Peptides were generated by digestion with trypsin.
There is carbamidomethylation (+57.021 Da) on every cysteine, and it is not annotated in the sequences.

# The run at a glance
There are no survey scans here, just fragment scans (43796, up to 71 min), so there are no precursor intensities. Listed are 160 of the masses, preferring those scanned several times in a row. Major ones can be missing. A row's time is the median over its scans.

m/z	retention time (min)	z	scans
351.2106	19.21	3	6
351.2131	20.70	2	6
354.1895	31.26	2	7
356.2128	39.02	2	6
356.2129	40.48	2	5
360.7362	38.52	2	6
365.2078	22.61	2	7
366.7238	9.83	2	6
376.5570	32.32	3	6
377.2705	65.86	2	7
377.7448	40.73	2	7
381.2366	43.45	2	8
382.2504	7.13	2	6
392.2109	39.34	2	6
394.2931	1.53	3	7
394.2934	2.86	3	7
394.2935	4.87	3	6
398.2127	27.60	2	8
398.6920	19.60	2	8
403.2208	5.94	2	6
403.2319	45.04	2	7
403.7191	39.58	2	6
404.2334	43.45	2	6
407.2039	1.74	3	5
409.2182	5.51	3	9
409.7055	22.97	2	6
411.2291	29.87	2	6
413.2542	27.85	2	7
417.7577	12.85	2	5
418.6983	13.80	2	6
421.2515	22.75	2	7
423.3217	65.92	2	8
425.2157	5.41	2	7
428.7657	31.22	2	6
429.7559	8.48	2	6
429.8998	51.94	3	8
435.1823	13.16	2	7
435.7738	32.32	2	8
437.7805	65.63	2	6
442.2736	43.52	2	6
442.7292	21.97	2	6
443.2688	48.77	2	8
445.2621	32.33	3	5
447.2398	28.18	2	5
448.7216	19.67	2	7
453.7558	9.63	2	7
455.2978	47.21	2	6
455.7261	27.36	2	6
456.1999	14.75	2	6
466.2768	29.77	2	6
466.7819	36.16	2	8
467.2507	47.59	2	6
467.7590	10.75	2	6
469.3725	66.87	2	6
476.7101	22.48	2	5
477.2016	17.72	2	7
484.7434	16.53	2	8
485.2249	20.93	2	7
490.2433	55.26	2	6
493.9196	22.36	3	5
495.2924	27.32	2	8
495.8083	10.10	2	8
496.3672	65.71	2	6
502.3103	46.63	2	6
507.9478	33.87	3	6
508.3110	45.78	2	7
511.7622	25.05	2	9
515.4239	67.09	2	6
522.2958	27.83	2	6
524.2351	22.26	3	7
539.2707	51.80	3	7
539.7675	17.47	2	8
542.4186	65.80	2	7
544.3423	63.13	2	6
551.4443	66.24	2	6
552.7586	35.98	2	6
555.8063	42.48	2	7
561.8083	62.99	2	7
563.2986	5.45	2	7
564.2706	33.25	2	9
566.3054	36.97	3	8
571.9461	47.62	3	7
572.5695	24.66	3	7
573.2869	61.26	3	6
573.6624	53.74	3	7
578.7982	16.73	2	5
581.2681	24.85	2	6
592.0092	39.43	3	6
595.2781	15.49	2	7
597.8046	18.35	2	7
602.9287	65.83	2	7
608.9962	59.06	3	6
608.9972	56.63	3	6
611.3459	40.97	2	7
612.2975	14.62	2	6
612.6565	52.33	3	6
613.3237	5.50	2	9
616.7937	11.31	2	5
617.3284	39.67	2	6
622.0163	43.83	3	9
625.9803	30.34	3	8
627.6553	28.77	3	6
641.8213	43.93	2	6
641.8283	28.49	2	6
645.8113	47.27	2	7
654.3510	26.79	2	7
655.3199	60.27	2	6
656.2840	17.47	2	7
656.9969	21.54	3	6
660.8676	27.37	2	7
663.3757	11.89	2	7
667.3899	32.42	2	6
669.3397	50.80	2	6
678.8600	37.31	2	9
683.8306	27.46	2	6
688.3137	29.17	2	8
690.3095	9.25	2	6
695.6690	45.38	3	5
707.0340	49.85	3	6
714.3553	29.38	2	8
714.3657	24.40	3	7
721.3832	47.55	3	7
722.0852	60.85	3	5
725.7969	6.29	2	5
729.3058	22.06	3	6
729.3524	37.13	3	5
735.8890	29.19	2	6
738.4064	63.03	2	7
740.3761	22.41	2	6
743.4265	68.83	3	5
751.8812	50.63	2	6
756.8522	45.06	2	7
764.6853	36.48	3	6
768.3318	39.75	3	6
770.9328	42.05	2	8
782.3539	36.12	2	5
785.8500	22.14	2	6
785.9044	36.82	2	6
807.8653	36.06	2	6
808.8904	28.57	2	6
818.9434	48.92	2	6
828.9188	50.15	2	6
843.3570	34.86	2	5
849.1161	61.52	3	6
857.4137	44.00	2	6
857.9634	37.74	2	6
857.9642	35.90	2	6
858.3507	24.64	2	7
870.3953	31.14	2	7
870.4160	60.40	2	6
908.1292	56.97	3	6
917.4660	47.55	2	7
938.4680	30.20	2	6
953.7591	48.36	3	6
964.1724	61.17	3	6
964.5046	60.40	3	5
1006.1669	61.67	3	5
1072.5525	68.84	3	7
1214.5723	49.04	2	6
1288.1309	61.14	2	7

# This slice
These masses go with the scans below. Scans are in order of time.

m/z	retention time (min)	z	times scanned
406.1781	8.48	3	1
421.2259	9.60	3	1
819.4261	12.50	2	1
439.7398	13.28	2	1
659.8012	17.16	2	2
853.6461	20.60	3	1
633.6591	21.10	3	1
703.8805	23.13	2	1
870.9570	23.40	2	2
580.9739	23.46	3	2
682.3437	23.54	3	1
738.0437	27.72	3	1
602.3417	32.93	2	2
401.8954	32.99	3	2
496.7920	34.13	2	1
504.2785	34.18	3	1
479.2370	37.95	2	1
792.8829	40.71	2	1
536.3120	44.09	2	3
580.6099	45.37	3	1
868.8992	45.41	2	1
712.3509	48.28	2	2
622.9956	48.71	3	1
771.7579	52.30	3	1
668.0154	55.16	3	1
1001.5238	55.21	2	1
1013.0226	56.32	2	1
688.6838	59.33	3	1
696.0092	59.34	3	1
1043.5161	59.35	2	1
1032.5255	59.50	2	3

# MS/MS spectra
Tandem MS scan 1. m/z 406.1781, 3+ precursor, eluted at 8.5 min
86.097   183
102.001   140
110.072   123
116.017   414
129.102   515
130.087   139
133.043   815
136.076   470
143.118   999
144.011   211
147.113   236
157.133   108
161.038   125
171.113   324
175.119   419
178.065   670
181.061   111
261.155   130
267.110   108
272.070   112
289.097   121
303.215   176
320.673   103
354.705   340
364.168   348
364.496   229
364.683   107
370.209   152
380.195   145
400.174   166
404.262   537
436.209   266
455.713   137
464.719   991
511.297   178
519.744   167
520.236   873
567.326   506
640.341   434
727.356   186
Peptide: CQGGSCYTKR
Confidence: near certain
Explained peaks:
464.72: y8++
520.24: y9-NH3++
133.04: a1
404.26: y3
567.33: y4
136.08: Y immonium
175.12: y1
436.21: y7++
727.36: y5
303.22: y2
519.74: y9-H2O++
400.17: precursor-H2O+++
455.71: y8-H2O++
289.10: b2
272.07: b2-NH3

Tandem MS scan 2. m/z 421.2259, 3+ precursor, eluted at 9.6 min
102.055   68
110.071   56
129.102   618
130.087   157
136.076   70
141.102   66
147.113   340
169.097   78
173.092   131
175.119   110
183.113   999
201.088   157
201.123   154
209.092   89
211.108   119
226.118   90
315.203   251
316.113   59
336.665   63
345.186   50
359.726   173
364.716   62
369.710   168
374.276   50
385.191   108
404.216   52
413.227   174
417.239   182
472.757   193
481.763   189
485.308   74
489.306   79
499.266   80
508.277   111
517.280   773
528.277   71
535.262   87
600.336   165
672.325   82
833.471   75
Peptide: EVAEDTKDKVK
Confidence: near certain
Explained peaks:
517.28: y9++
129.10: y1-H2O
147.11: y1
472.76: y8-H2O++
481.76: y8++
417.24: y7++
359.73: y6++
130.09: y1-NH3
201.12: a2
211.11: b2-H2O
508.28: y9-H2O++
489.31: y4
833.47: y7
102.06: a1
316.11: int(AED)
345.19: y9+++
374.28: y3

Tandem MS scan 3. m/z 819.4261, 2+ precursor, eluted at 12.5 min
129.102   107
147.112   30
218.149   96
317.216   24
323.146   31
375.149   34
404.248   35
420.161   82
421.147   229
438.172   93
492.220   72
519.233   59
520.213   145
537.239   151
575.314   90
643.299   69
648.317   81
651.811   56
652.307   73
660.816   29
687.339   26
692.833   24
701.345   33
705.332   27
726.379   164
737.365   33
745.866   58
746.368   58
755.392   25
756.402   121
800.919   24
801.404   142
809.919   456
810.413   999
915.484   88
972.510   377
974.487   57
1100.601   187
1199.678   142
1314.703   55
Peptide: unidentified

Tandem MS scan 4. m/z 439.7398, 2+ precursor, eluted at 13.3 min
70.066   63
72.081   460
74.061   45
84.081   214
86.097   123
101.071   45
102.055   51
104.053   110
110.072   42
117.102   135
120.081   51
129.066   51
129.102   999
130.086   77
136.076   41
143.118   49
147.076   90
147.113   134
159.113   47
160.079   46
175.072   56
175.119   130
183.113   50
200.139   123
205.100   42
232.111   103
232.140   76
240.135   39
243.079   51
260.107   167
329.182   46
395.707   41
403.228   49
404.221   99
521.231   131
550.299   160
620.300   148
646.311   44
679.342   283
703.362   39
Peptide: AKEFVER
Confidence: near certain
Explained peaks:
72.08: V immonium
679.34: y5
84.08: K-NH3 immonium
550.30: y4
175.12: y1
200.14: b2
404.22: y6++
102.06: E immonium
120.08: F immonium
183.11: b2-NH3
403.23: y3
329.18: b3
395.71: y6-NH3++

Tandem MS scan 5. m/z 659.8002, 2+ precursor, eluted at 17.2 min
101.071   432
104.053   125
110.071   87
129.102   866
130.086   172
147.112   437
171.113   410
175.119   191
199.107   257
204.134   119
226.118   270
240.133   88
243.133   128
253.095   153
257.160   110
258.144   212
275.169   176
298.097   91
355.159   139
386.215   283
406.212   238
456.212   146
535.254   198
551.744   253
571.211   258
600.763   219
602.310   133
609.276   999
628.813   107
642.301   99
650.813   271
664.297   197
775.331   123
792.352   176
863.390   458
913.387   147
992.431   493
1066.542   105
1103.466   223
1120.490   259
Peptide: TPQEAQEEMQK
Confidence: near certain
Explained peaks:
609.28: y10++
129.10: y1-H2O
992.43: y8
863.39: y7
147.11: y1
101.07: Q immonium
171.11: a2
226.12: int(PQ)
1120.49: y9
199.11: b2
551.74: y9-H2O++
406.21: y3
1103.47: y9-NH3
600.76: y10-NH3++
258.14: y2-NH3
535.25: y4
664.30: y5
275.17: y2
792.35: y6
130.09: y1-NH3
913.39: b8
456.21: b4
355.16: int(PQE)
104.05: M immonium
775.33: y6-NH3
257.16: y2-H2O

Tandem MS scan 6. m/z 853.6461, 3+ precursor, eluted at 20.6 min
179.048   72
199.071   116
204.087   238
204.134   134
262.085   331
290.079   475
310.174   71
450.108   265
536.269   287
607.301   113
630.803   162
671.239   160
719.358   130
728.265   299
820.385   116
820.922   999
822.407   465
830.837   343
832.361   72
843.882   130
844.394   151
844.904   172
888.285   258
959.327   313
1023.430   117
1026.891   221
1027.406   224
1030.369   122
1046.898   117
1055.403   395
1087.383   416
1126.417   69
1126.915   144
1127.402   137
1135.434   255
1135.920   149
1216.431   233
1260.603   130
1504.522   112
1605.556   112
Peptide: CECGPGGHVTCQEGAACGPHEEC
Confidence: near certain
Explained peaks:
290.08: b2
1087.38: y10
1055.40: b10
262.09: a2
959.33: y8
728.27: y6
450.11: b3
888.29: y7
1135.43: y21++
1216.43: y11
1027.41: a10
1026.89: y19++
671.24: y5
1126.92: y21-NH3++
1030.37: y9
1046.90: y20-NH3++
1605.56: y14
1504.52: y13
179.05: y1
1126.42: b21++

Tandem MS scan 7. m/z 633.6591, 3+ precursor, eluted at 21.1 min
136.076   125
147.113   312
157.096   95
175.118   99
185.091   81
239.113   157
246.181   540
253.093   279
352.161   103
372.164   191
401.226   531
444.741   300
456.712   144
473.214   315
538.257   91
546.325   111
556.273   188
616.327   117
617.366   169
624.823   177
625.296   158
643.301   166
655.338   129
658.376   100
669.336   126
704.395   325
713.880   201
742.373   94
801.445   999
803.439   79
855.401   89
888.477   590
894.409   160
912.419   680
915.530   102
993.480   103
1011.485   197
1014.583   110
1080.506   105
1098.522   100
Peptide: YAHTPVADGVSPSAGKDVK
Confidence: near certain
Explained peaks:
801.45: y8
912.42: b9
888.48: y9
246.18: y2
401.23: y8++
704.40: y7
473.21: b4
147.11: y1
444.74: y9++
713.88: y15++
1011.49: b10
372.16: b3
556.27: int(PSAGKD)
617.37: y6
894.41: b9-H2O
239.11: int(HT)
456.71: b9++
669.34: b6
136.08: Y immonium
546.33: y5
1080.51: b11-H2O
993.48: b10-H2O
1098.52: b11
157.10: int(GV)
855.40: b8
185.09: int(SP)

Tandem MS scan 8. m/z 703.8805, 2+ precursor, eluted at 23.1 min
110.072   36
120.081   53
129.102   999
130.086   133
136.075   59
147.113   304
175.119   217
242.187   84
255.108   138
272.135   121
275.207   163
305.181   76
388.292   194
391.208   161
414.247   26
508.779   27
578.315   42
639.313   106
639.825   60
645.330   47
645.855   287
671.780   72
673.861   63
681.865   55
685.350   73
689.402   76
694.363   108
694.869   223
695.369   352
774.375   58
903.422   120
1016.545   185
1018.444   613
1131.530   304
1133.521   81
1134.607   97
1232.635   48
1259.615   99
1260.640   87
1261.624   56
Peptide: SFRPTEKFPAAR
Confidence: very likely
Explained peaks:
695.37: precursor-NH3++
694.87: precursor-H2O++
175.12: y1
1016.55: y9
391.21: b3
689.40: y6
120.08: F immonium
1232.64: b11
578.32: y10-NH3++
508.78: y9++
414.25: y4
Likely also present: DRPIYEEDLKK (2+), giving y1 147.11, b2 272.14, y2 275.21, y3 388.29, b5 645.33, b6 774.38, b7 903.42, b8 1018.44, b9 1131.53, y9 1134.61

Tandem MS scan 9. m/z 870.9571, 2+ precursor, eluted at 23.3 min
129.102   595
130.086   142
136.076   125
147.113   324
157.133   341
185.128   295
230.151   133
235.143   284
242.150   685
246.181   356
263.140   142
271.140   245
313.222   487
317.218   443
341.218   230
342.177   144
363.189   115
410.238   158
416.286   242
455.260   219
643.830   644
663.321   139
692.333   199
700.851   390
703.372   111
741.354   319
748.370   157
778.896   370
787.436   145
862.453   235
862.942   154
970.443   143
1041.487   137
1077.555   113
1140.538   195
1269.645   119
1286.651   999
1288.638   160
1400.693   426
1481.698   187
Peptide: AIGVNPNCKNQEVAVK
Confidence: near certain
Explained peaks:
1286.65: y11
242.15: b3
643.83: y11++
129.10: y1-H2O
313.22: a4
317.22: y3
1400.69: y12
700.85: y12++
778.90: y14++
246.18: y2
157.13: a2
147.11: y1
185.13: b2
271.14: int(GVN)
416.29: y4
341.22: b4
455.26: b5
692.33: y12-NH3++
748.37: b14++
787.44: y7
130.09: y1-NH3
663.32: b12++

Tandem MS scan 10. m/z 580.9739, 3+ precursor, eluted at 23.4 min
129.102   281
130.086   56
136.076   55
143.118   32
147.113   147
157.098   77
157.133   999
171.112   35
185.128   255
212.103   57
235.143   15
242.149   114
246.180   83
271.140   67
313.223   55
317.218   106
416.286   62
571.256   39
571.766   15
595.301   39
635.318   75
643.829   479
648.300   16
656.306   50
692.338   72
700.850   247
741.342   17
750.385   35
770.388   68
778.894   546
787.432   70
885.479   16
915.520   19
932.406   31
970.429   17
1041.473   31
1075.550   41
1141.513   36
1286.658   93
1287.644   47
The same neutral mass as scan 9, in a different charge state and at about the same time. Recurring here: scan 9's y2, y3, y4, y7, y11, y11++, y12++ and y14++.
Peptide: AIGVNPNCKNQEVAVK
Confidence: near certain
Explained peaks:
157.13: a2
778.89: y14++
643.83: y11++
129.10: y1-H2O
185.13: b2
700.85: y12++
147.11: y1
242.15: b3
317.22: y3
1286.66: y11
246.18: y2
157.10: int(GV)
635.32: y11-NH3++
692.34: y12-NH3++
787.43: y7
770.39: y14-NH3++
271.14: int(GVN)
416.29: y4
212.10: int(NP)
130.09: y1-NH3
1075.55: y9
595.30: y10++
171.11: int(IG)
750.39: y13++
143.12: int(IG-CO)
915.52: y8

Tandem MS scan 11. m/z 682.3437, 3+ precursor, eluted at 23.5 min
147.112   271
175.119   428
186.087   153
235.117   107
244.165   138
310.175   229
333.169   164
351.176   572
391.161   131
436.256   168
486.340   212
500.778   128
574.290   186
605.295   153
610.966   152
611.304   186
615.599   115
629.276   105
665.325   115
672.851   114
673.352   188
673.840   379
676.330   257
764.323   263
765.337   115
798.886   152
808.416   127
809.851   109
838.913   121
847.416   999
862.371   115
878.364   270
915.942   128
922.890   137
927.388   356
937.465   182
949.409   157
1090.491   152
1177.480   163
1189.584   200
Peptide: VNHPSISEDKEQQELYK selected as M+1
Confidence: very likely
Explained peaks:
847.42: y14++
351.18: b3
147.11: y1
676.33: precursor-NH3+++
310.18: y2
611.30: y15+++ isotope
937.47: y7
333.17: b3-H2O
798.89: y13++
610.97: y15+++
915.94: y15++
808.42: y6
629.28: int(PSISED)

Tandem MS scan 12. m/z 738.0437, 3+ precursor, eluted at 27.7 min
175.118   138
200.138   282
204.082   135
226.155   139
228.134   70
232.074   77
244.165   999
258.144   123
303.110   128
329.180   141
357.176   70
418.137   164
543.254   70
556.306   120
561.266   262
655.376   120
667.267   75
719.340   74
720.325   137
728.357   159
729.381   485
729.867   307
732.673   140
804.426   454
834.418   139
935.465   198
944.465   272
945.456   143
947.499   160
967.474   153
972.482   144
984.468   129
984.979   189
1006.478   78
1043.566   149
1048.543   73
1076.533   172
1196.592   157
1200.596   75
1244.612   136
Peptide: AKEAGVVMTGAGATYPYGKDPK selected as M+1
Confidence: very likely
Explained peaks:
244.17: y2
804.43: y7
200.14: b2
944.47: b10
561.27: int(PYGKD)
1196.59: y11
967.47: y8
329.18: b3
834.42: b17++
226.16: y2-H2O
1244.61: b14
984.47: b20++
258.14: int(KE)
655.38: b7
556.31: b6
1006.48: y20++
228.13: int(AGV)
357.18: int(EAGV)

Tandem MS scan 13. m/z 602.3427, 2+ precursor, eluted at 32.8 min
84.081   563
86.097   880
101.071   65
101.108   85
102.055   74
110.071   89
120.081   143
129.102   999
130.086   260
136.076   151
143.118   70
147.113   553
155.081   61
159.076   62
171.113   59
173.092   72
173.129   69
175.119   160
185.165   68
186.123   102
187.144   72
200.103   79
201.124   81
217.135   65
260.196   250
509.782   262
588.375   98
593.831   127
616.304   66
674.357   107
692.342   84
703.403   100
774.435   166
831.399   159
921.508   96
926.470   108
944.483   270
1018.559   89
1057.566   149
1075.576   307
Peptide: KGPFADQSLLK
Confidence: near certain
Explained peaks:
129.10: y1-H2O
86.10: L/I immonium
84.08: K-NH3 immonium
147.11: y1
1075.58: y10
944.48: b9
509.78: y9++
130.09: y1-NH3
260.20: y2
774.44: y7
831.40: b8
1057.57: b10
120.08: F immonium
593.83: precursor-NH3++
926.47: b9-H2O
186.12: b2
703.40: y6
588.38: y5
921.51: y8
1018.56: y9
101.11: a1
201.12: int(SL)
173.13: int(SL-CO)
616.30: b6
101.07: Q immonium
155.08: int(GP)

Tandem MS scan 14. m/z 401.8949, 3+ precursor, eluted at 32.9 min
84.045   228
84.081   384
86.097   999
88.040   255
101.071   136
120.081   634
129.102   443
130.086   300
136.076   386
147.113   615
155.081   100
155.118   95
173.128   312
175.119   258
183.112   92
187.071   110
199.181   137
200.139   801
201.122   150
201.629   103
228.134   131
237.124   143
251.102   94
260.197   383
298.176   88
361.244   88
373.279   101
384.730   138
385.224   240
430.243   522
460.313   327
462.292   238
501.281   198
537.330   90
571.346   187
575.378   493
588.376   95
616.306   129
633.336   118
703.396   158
The same neutral mass as scan 13, at another charge and at about the same time. Recurring here: that scan's b6, y1, y2, y5 and y6.
Peptide: KGPFADQSLLK
Confidence: near certain
Explained peaks:
86.10: L/I immonium
120.08: F immonium
147.11: y1
430.24: b4
129.10: y1-H2O
84.08: K-NH3 immonium
260.20: y2
460.31: y4
173.13: int(SL-CO)
130.09: y1-NH3
88.04: D immonium
84.05: Q-NH3 immonium
501.28: b5
571.35: y5-NH3
703.40: y6
201.12: int(SL)
101.07: Q immonium
616.31: b6
187.07: int(AD)
373.28: y3
155.08: int(GP)
588.38: y5
183.11: int(SL-H2O)

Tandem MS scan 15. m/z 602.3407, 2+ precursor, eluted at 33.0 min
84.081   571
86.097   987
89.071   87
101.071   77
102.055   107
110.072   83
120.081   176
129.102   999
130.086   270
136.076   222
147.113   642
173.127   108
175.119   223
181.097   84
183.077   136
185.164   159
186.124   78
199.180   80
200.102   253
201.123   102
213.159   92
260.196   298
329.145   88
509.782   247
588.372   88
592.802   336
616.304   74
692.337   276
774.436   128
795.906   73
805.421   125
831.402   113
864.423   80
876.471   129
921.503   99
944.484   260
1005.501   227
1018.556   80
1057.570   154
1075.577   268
The same neutral mass as scan 14, at another charge and at about the same time. Recurring here: scan 14's b6, y1, y2 and y5.
Peptide: KGPFADQSLLK
Confidence: near certain
Explained peaks:
129.10: y1-H2O
86.10: L/I immonium
147.11: y1
84.08: K-NH3 immonium
260.20: y2
130.09: y1-NH3
1075.58: y10
944.48: b9
509.78: y9++
120.08: F immonium
1057.57: b10
774.44: y7
831.40: b8
173.13: int(SL-CO)
201.12: int(SL)
921.50: y8
588.37: y5
1018.56: y9
186.12: b2
101.07: Q immonium
616.30: b6

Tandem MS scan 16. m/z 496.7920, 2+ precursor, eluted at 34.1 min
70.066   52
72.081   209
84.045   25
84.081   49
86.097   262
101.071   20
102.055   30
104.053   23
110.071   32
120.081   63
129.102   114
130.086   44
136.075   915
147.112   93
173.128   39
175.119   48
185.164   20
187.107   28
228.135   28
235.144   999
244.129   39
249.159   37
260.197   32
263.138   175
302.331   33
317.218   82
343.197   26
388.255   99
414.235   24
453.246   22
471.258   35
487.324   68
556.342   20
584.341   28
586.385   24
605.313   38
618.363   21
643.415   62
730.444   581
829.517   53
Peptide: YVSGVVAGLK
Confidence: near certain
Explained peaks:
235.14: a2
136.08: Y immonium
730.44: y8
86.10: L/I immonium
72.08: V immonium
263.14: b2
129.10: y1-H2O
388.26: y4
147.11: y1
317.22: y3
487.32: y5
643.42: y7
829.52: y9
84.08: K-NH3 immonium
130.09: y1-NH3
244.13: int(VSG)
260.20: y2
228.14: int(VAG)
187.11: int(VS)
343.20: int(VSGV)
586.39: y6

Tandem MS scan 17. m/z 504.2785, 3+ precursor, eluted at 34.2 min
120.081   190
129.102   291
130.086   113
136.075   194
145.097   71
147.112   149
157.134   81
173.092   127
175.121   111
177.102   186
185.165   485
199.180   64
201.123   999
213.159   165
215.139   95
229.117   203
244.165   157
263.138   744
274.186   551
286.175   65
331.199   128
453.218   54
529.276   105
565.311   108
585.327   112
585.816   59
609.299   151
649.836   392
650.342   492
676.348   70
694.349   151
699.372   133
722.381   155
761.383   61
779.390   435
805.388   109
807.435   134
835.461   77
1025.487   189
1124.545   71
Peptide: LVEEGRELPVDVR
Confidence: very likely
Explained peaks:
274.19: y2
650.34: y11++ isotope
185.17: a2
649.84: y11++
213.16: b2
699.37: y12++
585.33: y5
175.12: y1

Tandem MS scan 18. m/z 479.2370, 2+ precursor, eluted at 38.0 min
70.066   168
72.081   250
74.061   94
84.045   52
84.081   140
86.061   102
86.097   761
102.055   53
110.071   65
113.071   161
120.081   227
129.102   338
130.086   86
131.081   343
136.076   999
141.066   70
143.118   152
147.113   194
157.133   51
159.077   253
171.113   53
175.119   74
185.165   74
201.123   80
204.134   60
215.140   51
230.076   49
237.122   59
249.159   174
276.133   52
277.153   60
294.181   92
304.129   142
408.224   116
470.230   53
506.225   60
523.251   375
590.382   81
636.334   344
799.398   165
Peptide: GTYLDNFK
Confidence: near certain
Explained peaks:
136.08: Y immonium
86.10: L/I immonium
523.25: y4
636.33: y5
131.08: a2
129.10: y1-H2O
159.08: b2
120.08: F immonium
147.11: y1
799.40: y6
304.13: b3-H2O
84.08: K-NH3 immonium
408.22: y3
74.06: T immonium
294.18: y2
130.09: y1-NH3
141.07: b2-H2O
277.15: y2-NH3
506.23: y4-NH3
470.23: precursor-H2O++
230.08: int(DN)

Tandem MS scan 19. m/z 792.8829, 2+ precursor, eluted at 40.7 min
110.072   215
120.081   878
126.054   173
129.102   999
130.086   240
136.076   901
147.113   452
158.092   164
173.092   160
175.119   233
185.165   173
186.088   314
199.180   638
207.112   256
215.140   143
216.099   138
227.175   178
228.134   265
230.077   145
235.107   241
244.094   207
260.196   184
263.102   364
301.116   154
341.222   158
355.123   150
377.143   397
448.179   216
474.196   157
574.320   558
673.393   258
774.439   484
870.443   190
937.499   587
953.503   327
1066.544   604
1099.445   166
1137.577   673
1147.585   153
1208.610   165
Peptide: FDNAAEYTVGQEIK
Confidence: near certain
Explained peaks:
129.10: y1-H2O
136.08: Y immonium
120.08: F immonium
1137.58: y10
1066.54: y9
937.50: y8
574.32: y5
774.44: y7
147.11: y1
377.14: b3
263.10: b2
186.09: int(NA)
673.39: y6
235.11: a2
130.09: y1-NH3
448.18: b4
260.20: y2
1208.61: y11
158.09: int(NA-CO)
301.12: int(DNA)
230.08: int(DN)

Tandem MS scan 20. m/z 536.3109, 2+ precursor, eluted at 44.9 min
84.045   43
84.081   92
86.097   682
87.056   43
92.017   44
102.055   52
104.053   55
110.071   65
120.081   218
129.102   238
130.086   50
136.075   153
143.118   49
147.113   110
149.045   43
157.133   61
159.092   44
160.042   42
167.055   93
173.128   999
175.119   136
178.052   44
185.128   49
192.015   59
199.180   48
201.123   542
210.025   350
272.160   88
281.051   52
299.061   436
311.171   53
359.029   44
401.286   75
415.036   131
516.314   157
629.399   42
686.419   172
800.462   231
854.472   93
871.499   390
Peptide: SIANGIDIIR
Confidence: near certain
Explained peaks:
173.13: a2
86.10: L/I immonium
201.12: b2
871.50: y8
800.46: y7
686.42: y6
516.31: y4
175.12: y1
854.47: y8-NH3
272.16: b3
401.29: y3
157.13: int(IA-CO)
185.13: int(IA)
87.06: N immonium
629.40: y5

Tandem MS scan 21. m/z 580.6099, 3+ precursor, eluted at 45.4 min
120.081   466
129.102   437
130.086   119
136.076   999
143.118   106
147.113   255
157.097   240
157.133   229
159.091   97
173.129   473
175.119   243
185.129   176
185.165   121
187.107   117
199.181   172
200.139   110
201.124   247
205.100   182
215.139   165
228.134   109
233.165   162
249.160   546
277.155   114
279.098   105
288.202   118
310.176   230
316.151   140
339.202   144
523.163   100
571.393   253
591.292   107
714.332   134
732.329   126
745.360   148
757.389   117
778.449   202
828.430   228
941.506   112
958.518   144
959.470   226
Peptide: TMDACEAGDNTGLLLR selected as M+3
Confidence: likely
Explained peaks:
571.39: y5
175.12: y1
205.10: a2
958.52: y9
288.20: y2
941.51: y9-NH3

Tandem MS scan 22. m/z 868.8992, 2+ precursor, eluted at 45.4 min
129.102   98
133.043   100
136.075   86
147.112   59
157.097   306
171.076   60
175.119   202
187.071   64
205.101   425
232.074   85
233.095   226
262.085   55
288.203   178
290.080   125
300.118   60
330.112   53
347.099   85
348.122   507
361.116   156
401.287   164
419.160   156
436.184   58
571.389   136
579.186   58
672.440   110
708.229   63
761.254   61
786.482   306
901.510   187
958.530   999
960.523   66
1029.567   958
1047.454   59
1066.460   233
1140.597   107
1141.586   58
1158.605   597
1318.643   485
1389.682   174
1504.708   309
Peptide: TMDACEAGDNTGLLLR
Confidence: near certain
Explained peaks:
958.53: y9
1029.57: y10
1158.61: y11
348.12: b3
1318.64: y12
205.10: a2
1504.71: y14
786.48: y7
233.10: b2
175.12: y1
901.51: y8
288.20: y2
1389.68: y13
401.29: y3
361.12: int(ACE)
419.16: b4
571.39: y5
290.08: int(CE)
672.44: y6
1140.60: y11-H2O
133.04: C(cam) immonium
232.07: int(AC)
347.10: int(DAC)
187.07: int(DA)
708.23: b6
761.25: b7-H2O
1141.59: y11-NH3
579.19: b5
262.09: int(CE-CO)
330.11: b3-H2O

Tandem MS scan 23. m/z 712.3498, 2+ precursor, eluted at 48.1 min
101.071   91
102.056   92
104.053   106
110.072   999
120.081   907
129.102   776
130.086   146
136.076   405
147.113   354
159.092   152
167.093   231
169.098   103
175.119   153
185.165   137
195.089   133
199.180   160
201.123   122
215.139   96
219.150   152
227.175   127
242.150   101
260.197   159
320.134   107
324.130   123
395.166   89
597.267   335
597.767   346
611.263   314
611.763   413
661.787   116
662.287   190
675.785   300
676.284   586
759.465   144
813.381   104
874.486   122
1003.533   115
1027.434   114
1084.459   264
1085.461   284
Peptide: FDGTEDGVETIIK
Confidence: very likely
Explained peaks:
120.08: F immonium
129.10: y1-H2O
147.11: y1
260.20: y2
130.09: y1-NH3
759.47: y7
874.49: y8
1003.53: y9
102.06: E immonium

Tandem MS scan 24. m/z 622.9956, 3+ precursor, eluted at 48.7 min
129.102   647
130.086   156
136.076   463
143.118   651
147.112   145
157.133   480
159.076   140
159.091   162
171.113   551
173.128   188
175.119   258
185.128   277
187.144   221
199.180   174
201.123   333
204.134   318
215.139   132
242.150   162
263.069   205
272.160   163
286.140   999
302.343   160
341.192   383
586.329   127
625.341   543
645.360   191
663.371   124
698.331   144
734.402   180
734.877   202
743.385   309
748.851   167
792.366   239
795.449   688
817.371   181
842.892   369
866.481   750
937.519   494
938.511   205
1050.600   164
Peptide: VADLGVDM(+15.99)LAAGIGNIHGK
Confidence: near certain
Explained peaks:
286.14: b3
866.48: y9
795.45: y8
143.12: a2
129.10: y1-H2O
171.11: b2
625.34: y6
937.52: y10
157.13: int(LA-CO)
341.19: y3
204.13: y2
185.13: int(LA)
263.07: int(DM(+15.99))
734.88: y15++
817.37: b8
1050.60: y11
242.15: int(AGI)
130.09: y1-NH3
147.11: y1

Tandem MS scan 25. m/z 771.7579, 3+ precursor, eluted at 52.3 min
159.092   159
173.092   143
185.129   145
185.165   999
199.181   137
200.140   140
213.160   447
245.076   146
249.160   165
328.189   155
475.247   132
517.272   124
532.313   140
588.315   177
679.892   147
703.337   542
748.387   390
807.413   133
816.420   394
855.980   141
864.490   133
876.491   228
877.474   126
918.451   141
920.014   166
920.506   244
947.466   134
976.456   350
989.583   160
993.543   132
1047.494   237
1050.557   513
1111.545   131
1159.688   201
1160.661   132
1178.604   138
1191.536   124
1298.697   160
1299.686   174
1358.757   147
Peptide: unidentified

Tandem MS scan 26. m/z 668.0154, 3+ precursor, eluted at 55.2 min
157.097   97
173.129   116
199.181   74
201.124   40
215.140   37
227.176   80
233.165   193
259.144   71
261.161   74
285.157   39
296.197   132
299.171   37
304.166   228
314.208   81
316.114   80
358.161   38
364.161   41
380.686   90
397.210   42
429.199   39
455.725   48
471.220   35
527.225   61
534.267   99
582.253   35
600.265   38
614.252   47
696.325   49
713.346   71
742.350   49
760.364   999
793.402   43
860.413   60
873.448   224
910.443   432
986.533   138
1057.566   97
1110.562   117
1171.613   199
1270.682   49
Peptide: GVFLEDAVNALIPEHYSK
Confidence: near certain
Explained peaks:
760.36: y6
304.17: b3
873.45: y7
1171.61: y10
233.17: int(FL-CO)
986.53: y8
534.27: y4
157.10: b2
1057.57: y9
380.69: y6++
227.18: int(LI)
316.11: int(EDA)
261.16: int(FL)
199.18: int(LI-CO)
527.23: int(PEHY)
1270.68: y11
742.35: y6-H2O
793.40: y14++
397.21: y3
364.16: int(PEH)
429.20: int(LEDA)
285.16: int(AVN)
358.16: int(LED)
299.17: int(NAL)

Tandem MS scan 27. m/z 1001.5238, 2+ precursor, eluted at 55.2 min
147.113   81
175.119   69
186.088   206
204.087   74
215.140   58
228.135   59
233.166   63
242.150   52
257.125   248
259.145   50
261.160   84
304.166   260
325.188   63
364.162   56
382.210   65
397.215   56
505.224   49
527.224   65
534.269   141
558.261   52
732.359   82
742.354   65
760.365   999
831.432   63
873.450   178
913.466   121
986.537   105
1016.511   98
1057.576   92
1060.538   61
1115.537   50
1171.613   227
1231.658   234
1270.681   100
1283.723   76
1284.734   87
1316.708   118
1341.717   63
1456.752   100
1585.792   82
Same neutral mass as scan 26, at another charge and at about the same time. Shared peaks include scan 26's y3, y4, y6, y7, y8, y9, y10 and y11.
Peptide: GVFLEDAVNALIPEHYSK
Confidence: very likely
Explained peaks:
760.37: y6
304.17: b3
1171.61: y10
186.09: int(NA)
873.45: y7
534.27: y4
986.54: y8
1456.75: y13
1270.68: y11
1016.51: b10
1057.58: y9
261.16: int(FL)
732.36: b7
1585.79: y14
147.11: y1
527.22: int(PEHY)
742.35: y6-H2O
831.43: b8
1341.72: y12
233.17: int(FL-CO)
397.22: y3
364.16: int(PEH)

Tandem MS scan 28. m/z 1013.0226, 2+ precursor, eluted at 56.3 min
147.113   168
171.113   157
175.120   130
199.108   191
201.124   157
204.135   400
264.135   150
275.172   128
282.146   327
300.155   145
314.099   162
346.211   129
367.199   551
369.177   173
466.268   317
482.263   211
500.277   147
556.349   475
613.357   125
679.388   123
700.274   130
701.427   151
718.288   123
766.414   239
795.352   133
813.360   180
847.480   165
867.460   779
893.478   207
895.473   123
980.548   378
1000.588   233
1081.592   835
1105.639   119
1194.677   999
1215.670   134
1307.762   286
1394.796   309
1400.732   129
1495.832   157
Peptide: DSEPTTSILTITSNVVYGK
Confidence: near certain
Explained peaks:
1194.68: y11
1081.59: y10
867.46: y8
367.20: y3
204.14: y2
980.55: y9
282.15: int(PTT-H2O)
466.27: y4
1394.80: y13
1307.76: y12
766.41: y7
482.26: y9-NH3++
199.11: int(PT)
813.36: b8-H2O
147.11: y1
847.48: y16++
314.10: b3-H2O
171.11: int(PT-CO)
201.12: int(SI)
1495.83: y14
500.28: int(PTTSI)
300.16: int(PTT)
700.27: b7-H2O
613.36: int(PTTSIL)
718.29: b7

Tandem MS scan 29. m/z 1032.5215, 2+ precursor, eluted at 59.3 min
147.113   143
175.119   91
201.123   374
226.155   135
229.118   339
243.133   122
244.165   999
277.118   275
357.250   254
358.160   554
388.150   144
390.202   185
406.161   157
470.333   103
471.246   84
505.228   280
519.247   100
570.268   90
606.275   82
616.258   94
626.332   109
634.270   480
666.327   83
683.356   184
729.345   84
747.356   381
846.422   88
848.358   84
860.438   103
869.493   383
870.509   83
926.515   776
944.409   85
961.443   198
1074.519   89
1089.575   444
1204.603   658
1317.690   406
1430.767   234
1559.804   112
Peptide: DIEFELLDYGPNGMLLPK
Confidence: near certain
Explained peaks:
244.17: y2
926.52: y9
1204.60: y11
358.16: b3
634.27: b5
1089.58: y10
1317.69: y12
869.49: y8
747.36: b6
201.12: a2
229.12: b2
505.23: b4
277.12: int(EF)
357.25: y3
1430.77: y13
390.20: int(IEF)
406.16: int(EFE)
388.15: int(EFE-H2O)
147.11: y1
226.16: y2-H2O
243.13: int(IE)
1559.80: y14
626.33: int(PNGMLL)
470.33: y4
860.44: b7
519.25: int(IEFE)
616.26: b5-H2O
471.25: int(ELLD)
729.35: b6-H2O
606.28: a5

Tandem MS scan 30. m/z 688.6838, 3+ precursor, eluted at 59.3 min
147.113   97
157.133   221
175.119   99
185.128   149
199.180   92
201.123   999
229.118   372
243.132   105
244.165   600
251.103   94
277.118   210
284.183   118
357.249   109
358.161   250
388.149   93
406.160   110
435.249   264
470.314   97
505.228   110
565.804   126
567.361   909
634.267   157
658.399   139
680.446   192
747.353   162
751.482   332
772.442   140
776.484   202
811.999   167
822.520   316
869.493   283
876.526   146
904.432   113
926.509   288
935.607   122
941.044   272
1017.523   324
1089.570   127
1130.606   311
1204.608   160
The same neutral mass as scan 29, in a different charge state and at about the same time. Shared peaks include scan 29's b6, y1, y2, y3, y8, y9, y10 and y11.
Peptide: DIEFELLDYGPNGMLLPK
Confidence: near certain
Explained peaks:
201.12: a2
244.17: y2
229.12: b2
926.51: y9
869.49: y8
435.25: y8++
358.16: b3
277.12: int(EF)
747.35: b6
1204.61: y11
634.27: b5
772.44: y7
658.40: y6
1089.57: y10
406.16: int(EFE)
505.23: b4
357.25: y3
243.13: int(IE)
147.11: y1
388.15: int(EFE-H2O)

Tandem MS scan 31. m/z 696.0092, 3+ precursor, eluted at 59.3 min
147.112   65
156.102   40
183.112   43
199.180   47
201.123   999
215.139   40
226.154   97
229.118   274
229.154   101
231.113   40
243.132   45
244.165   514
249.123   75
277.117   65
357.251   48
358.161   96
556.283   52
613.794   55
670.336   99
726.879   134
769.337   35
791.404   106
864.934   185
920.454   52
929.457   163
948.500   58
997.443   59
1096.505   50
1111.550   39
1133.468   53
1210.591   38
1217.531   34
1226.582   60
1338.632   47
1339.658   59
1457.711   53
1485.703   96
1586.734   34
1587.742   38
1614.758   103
Peptide: not identified

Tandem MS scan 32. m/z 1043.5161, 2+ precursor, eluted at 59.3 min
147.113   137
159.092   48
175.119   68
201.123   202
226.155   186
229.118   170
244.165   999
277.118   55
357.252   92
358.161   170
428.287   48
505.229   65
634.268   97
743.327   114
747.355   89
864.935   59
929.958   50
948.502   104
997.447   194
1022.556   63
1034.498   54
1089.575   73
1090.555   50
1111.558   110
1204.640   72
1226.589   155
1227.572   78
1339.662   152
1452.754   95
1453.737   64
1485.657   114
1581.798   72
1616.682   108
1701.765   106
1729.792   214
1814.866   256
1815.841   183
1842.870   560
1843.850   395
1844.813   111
Compared with scan 30, the neutral mass is about 21.99 Da heavier. Shared peaks include that scan's b3, b4, b5, b6, y1, y2, y3 and y10. Shifted by that mass: scan 30's y11 to 1226.59.
Peptide: DIEFELLDYGPNGMLLPK, carrying a sodium ion in place of a proton (+21.982 Da) at an undetermined site
Confidence: very likely
Explained peaks:
244.17: y2
1842.87: b16
1814.87: a16
1729.79: b15
201.12: a2
997.45: b8
226.16: y2-H2O
358.16: b3
229.12: b2
1226.59: y11
1339.66: y12
147.11: y1
1485.66: b13
1616.68: b14
634.27: b5
1452.75: y13
357.25: y3
747.36: b6
1089.58: y10
1581.80: y14
505.23: b4
864.94: y15++
277.12: int(EF)
1034.50: precursor-H2O++

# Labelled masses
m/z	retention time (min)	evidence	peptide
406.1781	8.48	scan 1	CQGGSCYTKR
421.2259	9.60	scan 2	EVAEDTKDKVK
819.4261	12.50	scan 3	unknown
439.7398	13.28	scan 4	AKEFVER
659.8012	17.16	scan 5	TPQEAQEEMQK
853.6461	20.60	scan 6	CECGPGGHVTCQEGAACGPHEEC
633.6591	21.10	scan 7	YAHTPVADGVSPSAGKDVK
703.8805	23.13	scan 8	SFRPTEKFPAAR
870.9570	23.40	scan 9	AIGVNPNCKNQEVAVK
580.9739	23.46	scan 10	AIGVNPNCKNQEVAVK
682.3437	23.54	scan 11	VNHPSISEDKEQQELYK selected as M+1
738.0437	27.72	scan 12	AKEAGVVMTGAGATYPYGKDPK selected as M+1
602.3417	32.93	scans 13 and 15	KGPFADQSLLK
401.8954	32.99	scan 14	KGPFADQSLLK
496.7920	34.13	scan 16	YVSGVVAGLK
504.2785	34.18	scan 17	LVEEGRELPVDVR
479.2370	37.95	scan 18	GTYLDNFK
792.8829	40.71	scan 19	FDNAAEYTVGQEIK
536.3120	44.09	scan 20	SIANGIDIIR
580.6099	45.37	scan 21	TMDACEAGDNTGLLLR selected as M+3 (uncertain)
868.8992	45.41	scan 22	TMDACEAGDNTGLLLR
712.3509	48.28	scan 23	FDGTEDGVETIIK
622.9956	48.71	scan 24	VADLGVDM(+15.99)LAAGIGNIHGK
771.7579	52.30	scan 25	unknown
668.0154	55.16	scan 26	GVFLEDAVNALIPEHYSK
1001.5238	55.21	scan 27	GVFLEDAVNALIPEHYSK
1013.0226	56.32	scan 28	DSEPTTSILTITSNVVYGK
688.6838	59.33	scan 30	DIEFELLDYGPNGMLLPK
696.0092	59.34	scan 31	unknown
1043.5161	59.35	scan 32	DIEFELLDYGPNGMLLPK + a sodium ion in place of a proton (+21.982 Da) (site open)
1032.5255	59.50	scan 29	DIEFELLDYGPNGMLLPK